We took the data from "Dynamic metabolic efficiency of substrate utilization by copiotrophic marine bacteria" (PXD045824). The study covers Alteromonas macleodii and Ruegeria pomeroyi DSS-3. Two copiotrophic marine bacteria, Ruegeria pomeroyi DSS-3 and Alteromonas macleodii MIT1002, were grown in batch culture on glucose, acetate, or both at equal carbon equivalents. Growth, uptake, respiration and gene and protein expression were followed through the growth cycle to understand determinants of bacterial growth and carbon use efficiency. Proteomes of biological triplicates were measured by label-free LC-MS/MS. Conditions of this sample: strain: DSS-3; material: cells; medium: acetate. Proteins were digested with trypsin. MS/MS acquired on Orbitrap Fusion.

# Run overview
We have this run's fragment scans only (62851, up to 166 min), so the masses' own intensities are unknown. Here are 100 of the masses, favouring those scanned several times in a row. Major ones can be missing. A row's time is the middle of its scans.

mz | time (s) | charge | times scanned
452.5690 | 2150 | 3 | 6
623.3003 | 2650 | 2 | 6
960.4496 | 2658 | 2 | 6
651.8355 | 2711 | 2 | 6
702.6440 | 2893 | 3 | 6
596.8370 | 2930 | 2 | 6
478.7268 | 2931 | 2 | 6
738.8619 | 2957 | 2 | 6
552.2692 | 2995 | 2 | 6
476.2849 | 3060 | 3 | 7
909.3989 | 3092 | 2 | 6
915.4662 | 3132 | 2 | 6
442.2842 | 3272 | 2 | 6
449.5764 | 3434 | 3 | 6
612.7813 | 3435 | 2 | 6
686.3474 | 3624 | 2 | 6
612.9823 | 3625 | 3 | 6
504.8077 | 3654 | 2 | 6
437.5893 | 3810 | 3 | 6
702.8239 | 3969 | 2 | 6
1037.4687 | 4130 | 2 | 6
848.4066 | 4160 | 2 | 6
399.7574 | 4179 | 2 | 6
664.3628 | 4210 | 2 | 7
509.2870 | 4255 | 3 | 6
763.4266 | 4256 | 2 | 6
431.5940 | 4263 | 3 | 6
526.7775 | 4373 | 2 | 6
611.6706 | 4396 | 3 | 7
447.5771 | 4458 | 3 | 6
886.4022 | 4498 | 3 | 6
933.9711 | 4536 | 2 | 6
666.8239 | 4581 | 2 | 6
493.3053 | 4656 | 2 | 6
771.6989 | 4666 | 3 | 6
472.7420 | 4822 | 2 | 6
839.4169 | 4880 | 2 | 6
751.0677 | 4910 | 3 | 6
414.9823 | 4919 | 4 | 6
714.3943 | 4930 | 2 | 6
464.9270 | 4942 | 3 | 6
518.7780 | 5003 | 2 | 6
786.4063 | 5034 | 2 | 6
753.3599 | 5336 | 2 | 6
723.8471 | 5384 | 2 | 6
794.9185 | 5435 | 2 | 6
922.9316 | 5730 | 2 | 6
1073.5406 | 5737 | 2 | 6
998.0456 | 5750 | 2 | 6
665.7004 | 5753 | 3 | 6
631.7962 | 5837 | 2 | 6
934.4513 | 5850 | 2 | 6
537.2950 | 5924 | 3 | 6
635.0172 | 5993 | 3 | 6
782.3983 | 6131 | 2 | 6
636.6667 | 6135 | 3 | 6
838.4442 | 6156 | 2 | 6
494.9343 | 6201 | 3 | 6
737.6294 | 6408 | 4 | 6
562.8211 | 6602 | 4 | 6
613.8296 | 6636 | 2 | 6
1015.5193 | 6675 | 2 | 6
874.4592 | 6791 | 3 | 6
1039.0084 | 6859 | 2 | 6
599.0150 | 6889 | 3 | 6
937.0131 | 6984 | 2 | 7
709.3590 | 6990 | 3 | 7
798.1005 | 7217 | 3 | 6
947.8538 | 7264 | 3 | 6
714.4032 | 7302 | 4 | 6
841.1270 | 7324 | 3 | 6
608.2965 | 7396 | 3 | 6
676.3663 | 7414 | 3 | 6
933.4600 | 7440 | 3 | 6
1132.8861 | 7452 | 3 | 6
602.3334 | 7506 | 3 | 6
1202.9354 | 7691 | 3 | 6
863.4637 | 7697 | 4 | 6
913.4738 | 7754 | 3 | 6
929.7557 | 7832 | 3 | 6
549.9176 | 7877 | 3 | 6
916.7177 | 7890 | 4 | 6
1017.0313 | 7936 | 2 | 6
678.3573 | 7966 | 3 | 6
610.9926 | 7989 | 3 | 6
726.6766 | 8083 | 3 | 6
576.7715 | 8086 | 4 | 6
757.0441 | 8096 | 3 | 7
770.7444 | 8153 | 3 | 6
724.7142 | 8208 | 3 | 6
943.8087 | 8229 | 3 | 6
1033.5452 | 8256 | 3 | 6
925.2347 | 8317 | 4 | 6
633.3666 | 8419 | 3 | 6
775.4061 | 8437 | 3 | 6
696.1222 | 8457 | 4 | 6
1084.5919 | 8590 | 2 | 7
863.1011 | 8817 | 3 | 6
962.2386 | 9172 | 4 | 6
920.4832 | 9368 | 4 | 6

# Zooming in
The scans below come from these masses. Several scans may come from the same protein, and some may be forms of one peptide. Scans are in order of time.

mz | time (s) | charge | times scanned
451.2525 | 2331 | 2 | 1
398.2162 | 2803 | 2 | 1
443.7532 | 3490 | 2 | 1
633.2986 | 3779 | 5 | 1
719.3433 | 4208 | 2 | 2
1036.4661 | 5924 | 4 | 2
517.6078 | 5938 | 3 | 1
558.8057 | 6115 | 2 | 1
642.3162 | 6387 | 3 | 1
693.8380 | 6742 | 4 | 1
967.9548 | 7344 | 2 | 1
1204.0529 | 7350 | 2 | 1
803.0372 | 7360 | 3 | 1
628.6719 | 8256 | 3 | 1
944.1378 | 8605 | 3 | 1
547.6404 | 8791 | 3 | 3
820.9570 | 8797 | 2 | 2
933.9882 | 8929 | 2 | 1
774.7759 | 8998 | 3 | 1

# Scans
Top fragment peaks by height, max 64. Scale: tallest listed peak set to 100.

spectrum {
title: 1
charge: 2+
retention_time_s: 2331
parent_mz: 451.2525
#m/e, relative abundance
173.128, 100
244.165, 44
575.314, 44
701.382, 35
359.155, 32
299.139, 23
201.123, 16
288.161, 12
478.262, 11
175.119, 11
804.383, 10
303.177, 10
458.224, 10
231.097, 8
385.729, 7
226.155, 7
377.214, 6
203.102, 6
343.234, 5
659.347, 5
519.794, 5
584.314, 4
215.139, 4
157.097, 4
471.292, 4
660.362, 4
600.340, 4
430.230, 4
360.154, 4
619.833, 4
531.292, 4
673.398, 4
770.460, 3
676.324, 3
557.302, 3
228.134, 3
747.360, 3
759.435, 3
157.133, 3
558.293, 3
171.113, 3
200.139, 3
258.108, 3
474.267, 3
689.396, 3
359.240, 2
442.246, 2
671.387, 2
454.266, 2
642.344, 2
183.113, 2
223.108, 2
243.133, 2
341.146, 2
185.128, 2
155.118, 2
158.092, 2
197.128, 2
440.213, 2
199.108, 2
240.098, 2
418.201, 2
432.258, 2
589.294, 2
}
Fragment annotation: 173.128 -> a2 | 183.113 -> b2-H2O | 197.128 -> int VP | 200.139 -> int QV-CO | 201.123 -> b2 | 203.102 -> int TE-CO | 226.155 -> y2-H2O | 228.134 -> int QV | 231.097 -> int TE | 240.098 -> int EQ-H2O | 244.165 -> y2 | 258.108 -> int EQ | 341.146 -> int TEQ-H2O | 343.234 -> y3 | 359.155 -> int TEQ | 442.246 -> precursor-H2O++ | 454.266 -> y4-NH3 | 458.224 -> int VTEQ | 471.292 -> y4 | 600.340 -> y5 | 701.382 -> y6
Leading candidate: TVTEQVPK, 0.99

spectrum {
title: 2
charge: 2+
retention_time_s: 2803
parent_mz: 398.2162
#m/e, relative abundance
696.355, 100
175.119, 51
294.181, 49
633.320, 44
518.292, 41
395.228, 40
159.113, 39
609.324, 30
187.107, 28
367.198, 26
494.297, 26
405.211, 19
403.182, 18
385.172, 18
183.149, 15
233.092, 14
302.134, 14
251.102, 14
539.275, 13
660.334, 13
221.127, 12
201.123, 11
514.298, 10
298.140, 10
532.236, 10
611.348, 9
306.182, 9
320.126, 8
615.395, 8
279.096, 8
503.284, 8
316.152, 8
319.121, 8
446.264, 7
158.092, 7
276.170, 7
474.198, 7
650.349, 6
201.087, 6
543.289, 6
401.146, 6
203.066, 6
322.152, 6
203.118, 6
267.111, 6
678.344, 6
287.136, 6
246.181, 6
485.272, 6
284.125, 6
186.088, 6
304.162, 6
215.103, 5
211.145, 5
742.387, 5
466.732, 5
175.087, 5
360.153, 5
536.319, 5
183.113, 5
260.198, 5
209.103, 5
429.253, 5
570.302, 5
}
Fragment annotation: 159.113 -> a2 | 187.107 -> b2 | 276.170 -> y2-H2O | 284.125 -> b3-H2O | 294.181 -> y2 | 298.140 -> int DVT-H2O | 302.134 -> b3 | 316.152 -> int DVT | 395.228 -> y3 | 403.182 -> int SDVT | 494.297 -> y4 | 609.324 -> y5 | 678.344 -> y6-H2O | 696.355 -> y6
Leading candidate: VSDVTFK, 0.99

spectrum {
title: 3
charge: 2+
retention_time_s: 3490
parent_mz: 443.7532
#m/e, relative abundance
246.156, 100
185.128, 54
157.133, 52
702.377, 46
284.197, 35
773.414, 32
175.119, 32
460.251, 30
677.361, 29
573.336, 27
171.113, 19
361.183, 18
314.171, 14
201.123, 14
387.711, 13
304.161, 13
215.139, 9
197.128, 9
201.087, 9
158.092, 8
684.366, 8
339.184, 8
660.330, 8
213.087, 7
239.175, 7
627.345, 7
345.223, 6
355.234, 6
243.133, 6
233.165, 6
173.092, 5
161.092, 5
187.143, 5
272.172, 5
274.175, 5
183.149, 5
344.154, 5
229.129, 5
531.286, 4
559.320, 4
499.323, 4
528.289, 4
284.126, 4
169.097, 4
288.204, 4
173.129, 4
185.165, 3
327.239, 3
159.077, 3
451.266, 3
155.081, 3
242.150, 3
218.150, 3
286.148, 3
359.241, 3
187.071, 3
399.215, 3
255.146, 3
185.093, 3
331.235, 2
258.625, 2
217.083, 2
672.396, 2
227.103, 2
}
Fragment annotation: 157.133 -> a2 | 158.092 -> y1-NH3 | 159.077 -> int DA-CO | 173.092 -> int AE-CO | 175.119 -> y1 | 185.128 -> b2 | 187.071 -> int DA | 201.087 -> int AE | 215.139 -> int EL-CO | 229.129 -> y2-NH3 | 243.133 -> int EL | 246.156 -> y2 | 314.171 -> b3 | 344.154 -> y3-NH3 | 361.183 -> y3 | 460.251 -> y4 | 573.336 -> y5 | 684.366 -> y6-H2O | 702.377 -> y6 | 773.414 -> y7
Leading candidate: LAELVDAR, 0.99

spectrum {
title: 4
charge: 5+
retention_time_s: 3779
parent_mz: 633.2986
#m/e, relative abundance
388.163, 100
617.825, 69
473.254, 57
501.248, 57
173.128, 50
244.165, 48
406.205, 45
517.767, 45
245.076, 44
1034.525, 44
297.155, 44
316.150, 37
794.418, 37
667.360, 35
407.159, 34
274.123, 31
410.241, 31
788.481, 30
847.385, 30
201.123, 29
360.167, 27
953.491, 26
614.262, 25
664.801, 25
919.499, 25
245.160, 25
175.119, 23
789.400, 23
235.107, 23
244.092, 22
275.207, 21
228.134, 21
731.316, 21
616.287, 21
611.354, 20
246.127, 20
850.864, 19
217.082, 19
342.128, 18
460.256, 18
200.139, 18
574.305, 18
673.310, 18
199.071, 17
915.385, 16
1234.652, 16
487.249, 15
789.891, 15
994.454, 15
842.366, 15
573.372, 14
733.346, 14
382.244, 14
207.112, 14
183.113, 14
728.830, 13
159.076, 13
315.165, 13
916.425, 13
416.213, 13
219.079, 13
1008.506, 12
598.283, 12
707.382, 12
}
Fragment annotation: no assignments
Leading candidate: unassigned

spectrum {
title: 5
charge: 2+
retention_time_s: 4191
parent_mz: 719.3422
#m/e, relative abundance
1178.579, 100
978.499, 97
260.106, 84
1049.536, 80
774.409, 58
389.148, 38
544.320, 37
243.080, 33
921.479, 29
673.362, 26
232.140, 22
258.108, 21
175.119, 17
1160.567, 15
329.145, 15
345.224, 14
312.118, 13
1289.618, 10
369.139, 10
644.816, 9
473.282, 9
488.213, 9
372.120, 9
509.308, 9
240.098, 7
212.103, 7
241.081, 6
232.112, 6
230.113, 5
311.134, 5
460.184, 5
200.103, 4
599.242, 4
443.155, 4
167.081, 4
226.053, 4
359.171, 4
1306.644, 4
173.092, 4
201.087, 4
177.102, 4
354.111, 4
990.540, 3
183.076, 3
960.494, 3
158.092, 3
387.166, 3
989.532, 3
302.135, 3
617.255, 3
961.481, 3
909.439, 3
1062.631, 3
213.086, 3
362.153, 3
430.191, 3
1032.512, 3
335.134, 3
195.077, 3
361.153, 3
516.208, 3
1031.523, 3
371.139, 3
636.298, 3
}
Fragment annotation: 158.092 -> y1-NH3 | 173.092 -> int EA-CO | 175.119 -> y1 | 183.076 -> int EA-H2O | 200.103 -> int AQ | 201.087 -> int EA | 230.113 -> int QE-CO | 232.112 -> a2 | 232.140 -> y2 | 240.098 -> int QE-H2O | 243.080 -> b2-NH3 | 258.108 -> int QE | 260.106 -> b2 | 302.135 -> int TEA | 311.134 -> int QEA-H2O | 329.145 -> int QEA | 345.224 -> y3 | 361.153 -> a3 | 371.139 -> b3-H2O | 372.120 -> b3-NH3 | 389.148 -> b3 | 430.191 -> int TEAQ | 443.155 -> b4-NH3 | 460.184 -> b4 | 473.282 -> y4 | 544.320 -> y5 | 644.816 -> y12-H2O++ | 673.362 -> y6 | 774.409 -> y7 | 921.479 -> y8 | 960.494 -> y9-H2O | 961.481 -> y9-NH3 | 978.499 -> y9 | 1031.523 -> y10-H2O | 1032.512 -> y10-NH3 | 1049.536 -> y10 | 1160.567 -> y11-H2O | 1178.579 -> y11 | 1289.618 -> y12-NH3 | 1306.644 -> y12
Leading candidate: MQEAGFTEAQIGR, 0.99

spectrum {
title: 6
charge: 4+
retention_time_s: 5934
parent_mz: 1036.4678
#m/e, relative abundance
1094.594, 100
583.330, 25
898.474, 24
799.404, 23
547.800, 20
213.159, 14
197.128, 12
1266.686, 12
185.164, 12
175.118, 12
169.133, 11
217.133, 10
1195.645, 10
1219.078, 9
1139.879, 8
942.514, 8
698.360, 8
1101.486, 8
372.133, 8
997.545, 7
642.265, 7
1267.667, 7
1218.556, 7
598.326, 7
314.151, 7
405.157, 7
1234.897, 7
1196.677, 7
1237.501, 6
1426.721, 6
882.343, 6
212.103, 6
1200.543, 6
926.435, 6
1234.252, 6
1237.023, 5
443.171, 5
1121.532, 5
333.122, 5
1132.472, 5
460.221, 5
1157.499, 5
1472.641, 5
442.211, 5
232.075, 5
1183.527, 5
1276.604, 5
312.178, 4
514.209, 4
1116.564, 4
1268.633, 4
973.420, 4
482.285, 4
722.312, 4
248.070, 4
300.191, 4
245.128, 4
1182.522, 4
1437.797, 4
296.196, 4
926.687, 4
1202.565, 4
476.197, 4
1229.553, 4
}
Fragment annotation: 169.133 -> int PV-CO | 175.118 -> y1 | 185.164 -> a2 | 197.128 -> int PV | 212.103 -> int PN | 213.159 -> b2 | 217.133 -> int PF-CO | 232.075 -> int C[+57.0215]A | 245.128 -> int PF | 248.070 -> int SC[+57.0215] | 296.196 -> int PVV | 300.191 -> b3 | 312.178 -> y2 | 333.122 -> int C[+57.0215]AT | 372.133 -> int C[+57.0215]PN | 405.157 -> int C[+57.0215]PF | 442.211 -> b4-H2O | 443.171 -> int PNC[+57.0215]A | 460.221 -> b4 | 476.197 -> int PFC[+57.0215]A | 482.285 -> y4 | 514.209 -> int PNC[+57.0215]AA | 547.800 -> y10++ | 583.330 -> y5 | 598.326 -> y11++ | 642.265 -> int PNC[+57.0215]AAQ | 698.360 -> y6 | 799.404 -> y7 | 898.474 -> y8 | 973.420 -> b9 | 997.545 -> y9 | 1094.594 -> y10 | 1101.486 -> b10 | 1182.522 -> b11-H2O | 1183.527 -> b11-NH3 | 1195.645 -> y11 | 1200.543 -> b11 | 1219.078 -> y22-H2O++ | 1237.023 -> b22++ | 1266.686 -> y12 | 1276.604 -> y23++ | 1426.721 -> y13
Leading candidate: VLSC[+57.0215]PNC[+57.0215]AAQVEFDPDTHAAEC[+57.0215]PFC[+57.0215]ATPVVTDTGIHR, 0.99

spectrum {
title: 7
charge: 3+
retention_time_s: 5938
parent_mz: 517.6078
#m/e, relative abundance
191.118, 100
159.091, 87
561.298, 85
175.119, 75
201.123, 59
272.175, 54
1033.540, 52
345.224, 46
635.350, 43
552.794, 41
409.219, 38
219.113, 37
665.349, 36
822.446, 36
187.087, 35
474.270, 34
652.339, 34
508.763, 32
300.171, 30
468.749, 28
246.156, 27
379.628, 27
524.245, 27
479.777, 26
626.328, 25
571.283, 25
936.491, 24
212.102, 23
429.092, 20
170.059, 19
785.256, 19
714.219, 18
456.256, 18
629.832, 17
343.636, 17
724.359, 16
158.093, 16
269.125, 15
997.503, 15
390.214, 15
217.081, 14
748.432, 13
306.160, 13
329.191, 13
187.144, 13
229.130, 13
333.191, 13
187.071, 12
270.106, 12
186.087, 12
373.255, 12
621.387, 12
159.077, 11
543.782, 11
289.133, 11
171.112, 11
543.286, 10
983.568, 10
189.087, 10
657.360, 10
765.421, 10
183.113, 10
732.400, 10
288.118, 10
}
Fragment annotation: 158.093 -> y1-NH3 | 159.091 -> W immonium | 175.119 -> y1 | 229.130 -> y2-NH3 | 246.156 -> y2 | 269.125 -> int PNG | 272.175 -> a2 | 300.171 -> b2 | 409.219 -> y3 | 468.749 -> y8++ | 508.763 -> y9-NH3++ | 524.245 -> y4 | 543.782 -> y10-H2O++ | 552.794 -> y10++ | 626.328 -> y11++ | 652.339 -> y5 | 765.421 -> y6 | 822.446 -> y7 | 936.491 -> y8 | 1033.540 -> y9
Leading candidate: LWFAPNGLKDYAR, 0.99

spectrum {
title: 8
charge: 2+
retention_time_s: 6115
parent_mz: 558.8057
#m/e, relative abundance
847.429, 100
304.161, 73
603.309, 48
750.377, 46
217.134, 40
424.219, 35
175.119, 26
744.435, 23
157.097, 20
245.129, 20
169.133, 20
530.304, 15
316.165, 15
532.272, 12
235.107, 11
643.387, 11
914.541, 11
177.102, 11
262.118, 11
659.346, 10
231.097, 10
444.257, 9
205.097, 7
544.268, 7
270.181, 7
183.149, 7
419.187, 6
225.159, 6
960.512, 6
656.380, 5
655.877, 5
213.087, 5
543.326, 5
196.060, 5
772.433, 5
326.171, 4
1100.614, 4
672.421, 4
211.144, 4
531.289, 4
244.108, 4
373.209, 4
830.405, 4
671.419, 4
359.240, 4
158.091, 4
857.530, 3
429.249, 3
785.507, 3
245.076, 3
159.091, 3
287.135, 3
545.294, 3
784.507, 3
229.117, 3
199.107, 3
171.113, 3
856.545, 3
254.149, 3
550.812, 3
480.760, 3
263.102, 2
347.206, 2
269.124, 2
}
Fragment annotation: 157.097 -> b2 | 158.091 -> y1-NH3 | 175.119 -> y1 | 183.149 -> int LP-CO | 211.144 -> int LP | 217.134 -> int PF-CO | 229.117 -> int LD | 245.076 -> int DE | 245.129 -> int PF | 270.181 -> b3 | 287.135 -> y2-NH3 | 304.161 -> y2 | 316.165 -> int PFA | 419.187 -> y3 | 424.219 -> y7++ | 429.249 -> int LPFA | 480.760 -> y8++ | 532.272 -> y4 | 603.309 -> y5 | 750.377 -> y6 | 830.405 -> y7-NH3 | 847.429 -> y7 | 960.512 -> y8
Leading candidate: GVLPFALDER, 0.99

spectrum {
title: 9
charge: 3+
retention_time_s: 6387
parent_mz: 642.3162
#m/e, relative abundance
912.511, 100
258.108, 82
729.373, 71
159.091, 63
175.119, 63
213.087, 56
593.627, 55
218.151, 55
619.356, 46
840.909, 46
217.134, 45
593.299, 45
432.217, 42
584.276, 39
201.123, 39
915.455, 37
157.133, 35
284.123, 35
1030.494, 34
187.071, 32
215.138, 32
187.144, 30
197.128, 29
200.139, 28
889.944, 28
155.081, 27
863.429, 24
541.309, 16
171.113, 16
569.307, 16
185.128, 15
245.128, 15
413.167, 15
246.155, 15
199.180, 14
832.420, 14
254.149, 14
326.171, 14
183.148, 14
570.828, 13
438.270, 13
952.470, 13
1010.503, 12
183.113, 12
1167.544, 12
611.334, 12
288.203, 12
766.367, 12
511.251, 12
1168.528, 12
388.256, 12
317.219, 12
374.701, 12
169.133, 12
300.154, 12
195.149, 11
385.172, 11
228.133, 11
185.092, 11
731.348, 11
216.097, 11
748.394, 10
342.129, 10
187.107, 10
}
Fragment annotation: 159.091 -> W immonium | 200.139 -> y2-H2O | 201.123 -> y2-NH3 | 217.134 -> a2 | 218.151 -> y2 | 245.128 -> b2 | 284.123 -> int PGE | 300.154 -> int EAV | 317.219 -> y3 | 342.129 -> int PDE | 385.172 -> int PGET | 388.256 -> y4 | 413.167 -> int PDEA | 584.276 -> y10++ | 593.299 -> y16+++ | 729.373 -> y7 | 840.909 -> y15++ | 915.455 -> y8 | 1010.503 -> b9 | 1030.494 -> y9 | 1167.544 -> y10
Leading candidate: FPGETILHDWPDEAVAK, 0.99

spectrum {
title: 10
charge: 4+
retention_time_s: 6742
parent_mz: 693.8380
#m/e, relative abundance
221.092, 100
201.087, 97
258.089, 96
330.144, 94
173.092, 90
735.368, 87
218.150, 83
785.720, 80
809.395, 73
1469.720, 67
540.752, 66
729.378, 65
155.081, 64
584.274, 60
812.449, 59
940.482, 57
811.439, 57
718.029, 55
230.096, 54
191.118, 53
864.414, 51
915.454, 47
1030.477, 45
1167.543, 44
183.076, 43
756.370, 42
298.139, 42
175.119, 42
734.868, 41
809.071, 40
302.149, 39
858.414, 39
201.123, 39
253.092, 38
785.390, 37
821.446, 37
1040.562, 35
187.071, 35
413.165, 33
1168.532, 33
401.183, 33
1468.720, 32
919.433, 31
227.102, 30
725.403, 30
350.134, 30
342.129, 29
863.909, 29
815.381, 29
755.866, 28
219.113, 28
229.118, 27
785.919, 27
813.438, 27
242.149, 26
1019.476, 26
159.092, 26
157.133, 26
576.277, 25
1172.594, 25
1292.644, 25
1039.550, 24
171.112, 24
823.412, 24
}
Relative to scan 9, the neutral mass is about 847.40 Da heavier. Shared peaks include that scan's y2, y7, y8, y9, y10 and y10++.
Fragment annotation: 159.092 -> W immonium | 173.092 -> a2 | 183.076 -> b2-H2O | 201.087 -> b2 | 201.123 -> y2-NH3 | 218.150 -> y2 | 242.149 -> int AVA | 302.149 -> int FPG | 330.144 -> b3-H2O | 342.129 -> int PDE | 401.183 -> b4-H2O | 413.165 -> int PDEA | 584.274 -> y10++ | 718.029 -> y19+++ | 729.378 -> y7 | 756.370 -> y20+++ | 785.390 -> y21+++ | 785.720 -> y21+++ 13C | 809.071 -> y22+++ | 915.454 -> y8 | 1030.477 -> y9 | 1167.543 -> y10
Leading candidate: EAFASDARFPGETILHDWPDEAVAK, 0.90

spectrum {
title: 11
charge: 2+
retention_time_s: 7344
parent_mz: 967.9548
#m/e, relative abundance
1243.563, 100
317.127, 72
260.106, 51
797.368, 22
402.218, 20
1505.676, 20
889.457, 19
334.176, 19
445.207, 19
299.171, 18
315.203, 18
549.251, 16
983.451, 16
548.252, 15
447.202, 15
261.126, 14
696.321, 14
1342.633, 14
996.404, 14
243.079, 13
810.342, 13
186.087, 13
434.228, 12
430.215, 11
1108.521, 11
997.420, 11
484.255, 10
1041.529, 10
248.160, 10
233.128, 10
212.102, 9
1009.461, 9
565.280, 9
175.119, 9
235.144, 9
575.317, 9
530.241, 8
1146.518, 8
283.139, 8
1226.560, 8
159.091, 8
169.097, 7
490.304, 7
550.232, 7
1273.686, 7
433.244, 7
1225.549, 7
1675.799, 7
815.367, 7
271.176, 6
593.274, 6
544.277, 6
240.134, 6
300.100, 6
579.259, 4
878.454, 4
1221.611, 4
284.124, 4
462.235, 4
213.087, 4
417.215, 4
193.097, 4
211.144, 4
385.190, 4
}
Fragment annotation: 159.091 -> W immonium | 186.087 -> int QG | 243.079 -> b2-NH3 | 248.160 -> y2 | 260.106 -> b2 | 299.171 -> int QGI | 300.100 -> b3-NH3 | 317.127 -> b3 | 334.176 -> int GIY | 402.218 -> a4 | 430.215 -> b4 | 433.244 -> int GIYV | 434.228 -> y4 | 447.202 -> int PYW | 462.235 -> int QGIY | 548.252 -> int PYWT | 549.251 -> y5 | 550.232 -> int WTFD | 565.280 -> a5 | 593.274 -> b5 | 696.321 -> y6 | 797.368 -> y7 | 810.342 -> int PYWTFD | 983.451 -> y8 | 1146.518 -> y9 | 1225.549 -> y10-H2O | 1226.560 -> y10-H2O 13C | 1243.563 -> y10 | 1342.633 -> y11 | 1505.676 -> y12 | 1675.799 -> y14
Leading candidate: MQGIYVPYWTFDADTK, 0.99
Apparently also in the isolation window: ASQEHLVEDVIGDTAIYPDAETMDNLYTTTPYPAK (4+, m/z 967.96): 315.203 -> y3 | 575.317 -> y5 | 1009.461 -> b9 | 1041.529 -> y9 | 1108.521 -> b10 | 1221.611 -> b11

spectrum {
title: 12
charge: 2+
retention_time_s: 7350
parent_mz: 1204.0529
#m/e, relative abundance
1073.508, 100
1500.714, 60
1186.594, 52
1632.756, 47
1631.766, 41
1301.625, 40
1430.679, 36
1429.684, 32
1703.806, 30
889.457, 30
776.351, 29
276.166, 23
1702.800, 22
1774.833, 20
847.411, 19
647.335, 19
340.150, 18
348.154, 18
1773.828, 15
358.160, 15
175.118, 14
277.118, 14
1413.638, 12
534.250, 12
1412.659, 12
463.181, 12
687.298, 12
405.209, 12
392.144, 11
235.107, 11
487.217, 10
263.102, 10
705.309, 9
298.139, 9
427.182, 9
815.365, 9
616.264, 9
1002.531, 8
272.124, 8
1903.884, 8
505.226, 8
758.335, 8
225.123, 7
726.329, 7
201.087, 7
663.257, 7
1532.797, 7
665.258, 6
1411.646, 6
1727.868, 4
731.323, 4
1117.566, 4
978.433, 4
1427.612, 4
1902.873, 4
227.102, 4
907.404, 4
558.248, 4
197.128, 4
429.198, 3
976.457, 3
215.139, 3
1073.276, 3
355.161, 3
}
Fragment annotation: 175.118 -> y1 | 201.087 -> int EA | 215.139 -> a2 | 225.123 -> b2-H2O | 227.102 -> int PE | 235.107 -> int DF-CO | 263.102 -> int DF | 272.124 -> int EAA | 276.166 -> y2 | 277.118 -> int FE | 298.139 -> int PEA | 340.150 -> b3-H2O | 348.154 -> int FEA | 358.160 -> b3 | 392.144 -> int DFE | 405.209 -> y3 | 427.182 -> int PEAE | 463.181 -> int DFEA | 487.217 -> b4-H2O | 505.226 -> b4 | 534.250 -> y4 | 616.264 -> b5-H2O | 647.335 -> y5 | 687.298 -> b6-H2O | 705.309 -> b6 | 758.335 -> b7-H2O | 776.351 -> b7 | 847.411 -> y7 | 976.457 -> y8 | 978.433 -> b9 | 1073.508 -> y9 | 1186.594 -> y10 | 1301.625 -> y11 | 1412.659 -> y12-NH3 | 1413.638 -> b13-H2O | 1429.684 -> y12 | 1430.679 -> y12 13C | 1500.714 -> y13 | 1631.766 -> y14 | 1632.756 -> y14 13C | 1702.800 -> y15 | 1703.806 -> y15 13C | 1773.828 -> y16 | 1774.833 -> y16 13C | 1902.873 -> y17 | 1903.884 -> y17 13C
Leading candidate: ELDFEAAMAQDLPEAEIEETR, 0.99

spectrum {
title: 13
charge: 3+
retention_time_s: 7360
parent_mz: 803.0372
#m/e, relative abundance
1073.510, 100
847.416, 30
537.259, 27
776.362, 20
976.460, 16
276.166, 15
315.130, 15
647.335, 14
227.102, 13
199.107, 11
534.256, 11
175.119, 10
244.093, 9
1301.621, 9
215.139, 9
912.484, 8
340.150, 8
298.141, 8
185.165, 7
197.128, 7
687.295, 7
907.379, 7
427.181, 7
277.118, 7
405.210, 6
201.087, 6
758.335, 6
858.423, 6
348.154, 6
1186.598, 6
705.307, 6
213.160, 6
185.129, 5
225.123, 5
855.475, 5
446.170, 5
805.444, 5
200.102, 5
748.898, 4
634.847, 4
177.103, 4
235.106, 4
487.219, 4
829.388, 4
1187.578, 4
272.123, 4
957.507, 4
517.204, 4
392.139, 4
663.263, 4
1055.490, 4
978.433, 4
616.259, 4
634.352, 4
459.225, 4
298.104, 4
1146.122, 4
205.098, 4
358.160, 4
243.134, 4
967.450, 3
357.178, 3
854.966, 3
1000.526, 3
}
Same neutral mass as scan 12, at another charge and at about the same time. The peaks in common include scan 12's y3, y4, y5, y7, y8, y9, y10 and y11.
Fragment annotation: 175.119 -> y1 | 199.107 -> int PE-CO | 200.102 -> int AQ | 201.087 -> int EA | 215.139 -> a2 | 225.123 -> b2-H2O | 227.102 -> int PE | 243.134 -> b2 | 244.093 -> int QD | 272.123 -> int EAA | 276.166 -> y2 | 277.118 -> int FE | 298.141 -> int PEA | 315.130 -> int AQD | 340.150 -> b3-H2O | 348.154 -> int FEA | 357.178 -> int QDL | 358.160 -> b3 | 405.210 -> y3 | 427.181 -> int PEAE | 446.170 -> int MAQD | 487.219 -> b4-H2O | 534.256 -> y4 | 537.259 -> y9++ | 616.259 -> b5-H2O | 647.335 -> y5 | 687.295 -> b6-H2O | 705.307 -> b6 | 758.335 -> b7-H2O | 847.416 -> y7 | 907.379 -> b8 | 976.460 -> y8 | 978.433 -> b9 | 1055.490 -> y9-H2O | 1073.510 -> y9 | 1186.598 -> y10 | 1301.621 -> y11
Leading candidate: ELDFEAAMAQDLPEAEIEETR, 0.99

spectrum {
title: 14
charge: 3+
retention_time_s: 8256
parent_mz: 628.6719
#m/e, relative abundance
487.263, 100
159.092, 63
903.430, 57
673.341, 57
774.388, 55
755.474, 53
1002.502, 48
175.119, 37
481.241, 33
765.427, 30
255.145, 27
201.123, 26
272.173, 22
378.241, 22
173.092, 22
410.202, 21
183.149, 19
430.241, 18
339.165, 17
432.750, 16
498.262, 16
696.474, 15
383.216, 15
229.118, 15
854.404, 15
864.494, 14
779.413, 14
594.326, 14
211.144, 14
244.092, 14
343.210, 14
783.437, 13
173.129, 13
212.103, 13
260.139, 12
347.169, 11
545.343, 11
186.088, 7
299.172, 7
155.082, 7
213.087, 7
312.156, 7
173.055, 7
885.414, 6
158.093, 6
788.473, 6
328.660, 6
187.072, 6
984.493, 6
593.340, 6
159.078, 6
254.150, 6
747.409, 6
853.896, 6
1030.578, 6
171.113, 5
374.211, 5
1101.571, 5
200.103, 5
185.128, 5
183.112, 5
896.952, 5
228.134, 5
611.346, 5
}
Fragment annotation: 155.082 -> int AT-H2O | 158.093 -> a2 | 159.078 -> int SA | 159.092 -> W immonium | 171.113 -> int GL | 173.092 -> int AT | 173.129 -> int TV-CO | 175.119 -> y1 | 183.112 -> int TV-H2O | 185.128 -> int AL | 186.088 -> b2 | 200.103 -> int GAA | 201.123 -> int TV | 228.134 -> int GLG | 229.118 -> int VE | 255.145 -> y2-NH3 | 272.173 -> y2 | 299.172 -> b3 | 328.660 -> y6-NH3++ | 339.165 -> b4-NH3 | 343.210 -> y3 | 410.202 -> b5-NH3 | 430.241 -> y4 | 481.241 -> b6-NH3 | 487.263 -> y5 | 498.262 -> b6 | 593.340 -> b7-H2O | 594.326 -> b7-NH3 | 611.346 -> b7 | 673.341 -> y6 | 765.427 -> b9-H2O | 774.388 -> y7 | 783.437 -> b9 | 864.494 -> b10-H2O | 885.414 -> y8-H2O | 903.430 -> y8 | 984.493 -> y9-H2O | 1002.502 -> y9 | 1101.571 -> y10
Leading candidate: QGLGAALATVVETWGSAPR, 0.99

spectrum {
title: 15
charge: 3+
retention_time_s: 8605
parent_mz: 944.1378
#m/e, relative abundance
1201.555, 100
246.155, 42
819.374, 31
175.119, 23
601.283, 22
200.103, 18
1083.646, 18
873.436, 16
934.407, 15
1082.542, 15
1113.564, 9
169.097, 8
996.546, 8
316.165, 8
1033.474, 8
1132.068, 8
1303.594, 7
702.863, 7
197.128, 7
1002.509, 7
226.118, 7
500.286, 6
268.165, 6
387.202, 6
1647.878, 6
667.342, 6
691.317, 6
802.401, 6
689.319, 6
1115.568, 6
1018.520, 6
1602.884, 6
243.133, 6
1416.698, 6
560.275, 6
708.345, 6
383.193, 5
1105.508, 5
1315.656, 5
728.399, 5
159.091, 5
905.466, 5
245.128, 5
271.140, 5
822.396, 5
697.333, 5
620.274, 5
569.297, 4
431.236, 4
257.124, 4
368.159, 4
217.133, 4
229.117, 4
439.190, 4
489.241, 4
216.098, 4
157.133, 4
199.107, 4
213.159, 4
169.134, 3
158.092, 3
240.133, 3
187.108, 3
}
Fragment annotation: 158.092 -> y1-NH3 | 175.119 -> y1 | 243.133 -> b2 | 246.155 -> y2 | 257.124 -> int GQA | 431.236 -> y4 | 560.275 -> y5 | 689.319 -> y6 | 802.401 -> y7 | 873.436 -> y8 | 1115.568 -> y10 | 1315.656 -> y12
Leading candidate: IEGSVSGGC[+57.0215]VEGAVIVEALEALEEGQAR picked at isotope +1, 0.90

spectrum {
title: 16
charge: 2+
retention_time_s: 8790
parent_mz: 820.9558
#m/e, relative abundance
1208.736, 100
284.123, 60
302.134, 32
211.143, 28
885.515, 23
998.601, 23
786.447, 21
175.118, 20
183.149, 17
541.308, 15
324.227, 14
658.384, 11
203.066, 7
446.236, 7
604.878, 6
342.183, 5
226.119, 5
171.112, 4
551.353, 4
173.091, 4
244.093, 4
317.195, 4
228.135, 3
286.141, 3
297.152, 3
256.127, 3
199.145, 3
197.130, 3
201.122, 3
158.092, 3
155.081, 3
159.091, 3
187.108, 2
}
Fragment annotation: 158.092 -> y1-NH3 | 175.118 -> y1 | 183.149 -> int PL-CO | 187.108 -> int SV | 203.066 -> b2 | 211.143 -> int PL | 228.135 -> int VQ | 284.123 -> b3-H2O | 302.134 -> b3 | 317.195 -> y3 | 324.227 -> int PLI | 342.183 -> int MPL | 446.236 -> y4 | 541.308 -> y5-H2O | 551.353 -> int PLIVQ | 604.878 -> y11++ | 658.384 -> y6 | 786.447 -> y7 | 885.515 -> y8 | 998.601 -> y9 | 1208.736 -> y11
Leading candidate: DSVMPLIVQVLEAAR, 0.99

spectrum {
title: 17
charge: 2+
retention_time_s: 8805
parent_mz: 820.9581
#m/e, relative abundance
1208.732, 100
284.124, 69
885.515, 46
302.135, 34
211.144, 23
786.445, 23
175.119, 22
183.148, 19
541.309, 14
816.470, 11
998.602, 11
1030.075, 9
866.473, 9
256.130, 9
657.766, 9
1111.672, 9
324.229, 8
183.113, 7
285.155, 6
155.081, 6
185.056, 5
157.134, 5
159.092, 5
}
The same precursor as scan 16 and at about the same time. Recurring here: scan 16's b3, y1, y7, y8, y9 and y11.
Fragment annotation: 175.119 -> y1 | 183.148 -> int PL-CO | 185.056 -> b2-H2O | 211.144 -> int PL | 284.124 -> b3-H2O | 302.135 -> b3 | 324.229 -> int PLI | 541.309 -> y5-H2O | 786.445 -> y7 | 885.515 -> y8 | 998.602 -> y9 | 1111.672 -> y10 | 1208.732 -> y11
Leading candidate: DSVMPLIVQVLEAAR, 0.99

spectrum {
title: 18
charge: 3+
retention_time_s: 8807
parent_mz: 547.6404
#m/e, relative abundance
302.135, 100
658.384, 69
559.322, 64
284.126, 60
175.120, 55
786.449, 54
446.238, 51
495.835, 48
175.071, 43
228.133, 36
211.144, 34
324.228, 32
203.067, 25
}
The same neutral mass as scan 17, in a different charge state and at about the same time. The peaks in common include that scan's b3, y1 and y7.
Fragment annotation: 175.071 -> a2 | 175.120 -> y1 | 203.067 -> b2 | 211.144 -> int PL | 228.133 -> int VQ | 284.126 -> b3-H2O | 302.135 -> b3 | 324.228 -> int PLI | 446.238 -> y4 | 559.322 -> y5 | 658.384 -> y6 | 786.449 -> y7
Leading candidate: DSVMPLIVQVLEAAR, 0.99

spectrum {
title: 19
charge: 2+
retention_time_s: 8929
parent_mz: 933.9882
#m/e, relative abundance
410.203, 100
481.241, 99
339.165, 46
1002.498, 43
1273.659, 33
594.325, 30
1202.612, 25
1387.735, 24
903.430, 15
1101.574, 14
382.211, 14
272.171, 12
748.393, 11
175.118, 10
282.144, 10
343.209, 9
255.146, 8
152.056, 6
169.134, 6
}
Compared with scan 14, the neutral mass is about 17.03 Da lighter. Shared peaks include that scan's y1, y2, y3, y8, y9 and y10. Shifted by that mass: scan 14's b3 to 282.144, b6 to 481.241, b7 to 594.325.
Fragment annotation: 175.118 -> y1 | 255.146 -> y2-NH3 | 272.171 -> y2 | 282.144 -> b3 | 339.165 -> b4 | 343.209 -> y3 | 382.211 -> a5 | 410.203 -> b5 | 481.241 -> b6 | 594.325 -> b7 | 748.393 -> b9-H2O | 903.430 -> y8 | 1002.498 -> y9 | 1101.574 -> y10 | 1202.612 -> y11 | 1273.659 -> y12
Leading candidate: [-17.0265]-QGLGAALATVVETWGSAPR, 0.99

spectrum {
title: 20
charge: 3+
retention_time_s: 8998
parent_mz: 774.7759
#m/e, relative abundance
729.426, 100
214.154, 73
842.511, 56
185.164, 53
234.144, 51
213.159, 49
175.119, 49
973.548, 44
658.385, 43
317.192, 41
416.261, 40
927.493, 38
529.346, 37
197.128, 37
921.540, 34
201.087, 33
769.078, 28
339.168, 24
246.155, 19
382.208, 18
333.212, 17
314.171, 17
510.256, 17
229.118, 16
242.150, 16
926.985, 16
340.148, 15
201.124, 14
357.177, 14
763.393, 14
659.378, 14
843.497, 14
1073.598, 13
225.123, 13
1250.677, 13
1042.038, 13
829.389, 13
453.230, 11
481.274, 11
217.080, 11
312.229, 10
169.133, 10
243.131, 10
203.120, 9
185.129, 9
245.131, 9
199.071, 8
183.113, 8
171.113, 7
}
Fragment annotation: 169.133 -> int PV-CO | 171.113 -> int VA | 175.119 -> y1 | 183.113 -> int LS-H2O | 185.129 -> int LA | 185.164 -> a2 | 197.128 -> int PV | 199.071 -> int SE-H2O | 201.087 -> int AE | 201.124 -> int LS | 213.159 -> b2 | 217.080 -> int SE | 225.123 -> int EL-H2O | 229.118 -> int VE | 242.150 -> int VAA | 243.131 -> int EL | 245.131 -> int ML | 246.155 -> y2 | 312.229 -> b3 | 314.171 -> int LAE | 317.192 -> y3 | 382.208 -> int PVGQ | 416.261 -> y4 | 481.274 -> int PVGQV | 529.346 -> y5 | 658.385 -> y6 | 729.426 -> y7 | 842.511 -> y8 | 921.540 -> b9 | 973.548 -> y9
Leading candidate: VLVEPVGQVLSEVMLAELVAAR, 0.99

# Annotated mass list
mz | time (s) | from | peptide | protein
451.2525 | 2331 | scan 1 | TVTEQVPK | RRN7-type domain-containing protein (Q5LP60)
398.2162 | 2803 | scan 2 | VSDVTFK | RRN7-type domain-containing protein (Q5LP60)
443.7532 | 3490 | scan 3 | LAELVDAR | a variant or close relative of XdhC/CoxI family protein (Q5LQ56)
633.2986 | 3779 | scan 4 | no label | -
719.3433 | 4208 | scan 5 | MQEAGFTEAQIGR | XdhC/CoxI family protein (Q5LQ56)
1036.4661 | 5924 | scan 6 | VLSC[+57.0215]PNC[+57.0215]AAQVEFDPDTHAAEC[+57.0215]PFC[+57.0215]ATPVVTDTGIHR | RRN7-type domain-containing protein (Q5LP60)
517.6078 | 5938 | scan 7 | LWFAPNGLKDYAR | RRN7-type domain-containing protein (Q5LP60)
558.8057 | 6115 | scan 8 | GVLPFALDER | RRN7-type domain-containing protein (Q5LP60)
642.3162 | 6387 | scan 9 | FPGETILHDWPDEAVAK | XdhC/CoxI family protein (Q5LQ56)
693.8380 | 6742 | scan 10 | EAFASDARFPGETILHDWPDEAVAK | XdhC/CoxI family protein (Q5LQ56)
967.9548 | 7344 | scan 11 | MQGIYVPYWTFDADTK | RRN7-type domain-containing protein (Q5LP60)
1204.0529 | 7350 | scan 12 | ELDFEAAMAQDLPEAEIEETR | RRN7-type domain-containing protein (Q5LP60)
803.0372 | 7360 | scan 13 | ELDFEAAMAQDLPEAEIEETR | RRN7-type domain-containing protein (Q5LP60)
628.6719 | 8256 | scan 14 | QGLGAALATVVETWGSAPR | XdhC/CoxI family protein (Q5LQ56)
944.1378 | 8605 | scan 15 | IEGSVSGGC[+57.0215]VEGAVIVEALEALEEGQAR picked at isotope +1 | XdhC/CoxI family protein (Q5LQ56)
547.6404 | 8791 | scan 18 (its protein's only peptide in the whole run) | DSVMPLIVQVLEAAR | Transcriptional regulator, TetR family (Q5LN06) (rests on one peptide)
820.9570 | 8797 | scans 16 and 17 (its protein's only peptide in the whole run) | DSVMPLIVQVLEAAR | Transcriptional regulator, TetR family (Q5LN06) (rests on one peptide)
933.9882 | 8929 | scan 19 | [-17.0265]-QGLGAALATVVETWGSAPR | XdhC/CoxI family protein (Q5LQ56)
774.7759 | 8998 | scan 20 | VLVEPVGQVLSEVMLAELVAAR | XdhC/CoxI family protein (Q5LQ56)

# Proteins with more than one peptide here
- Scans 1, 2, 6, 7, 8, 11, 12 and 13: 7 peptides of RRN7-type domain-containing protein (SPO2990, Q5LP60). These scans cover residues 62-119, 125-134, 147-159, 164-179, 202-209 and 307-313 of its 375 residues.
- Scans 3, 5, 9, 10, 14, 15, 19 and 20: 7 peptides of XdhC/CoxI family protein (SPO2640, Q5LQ56) or of its close relatives.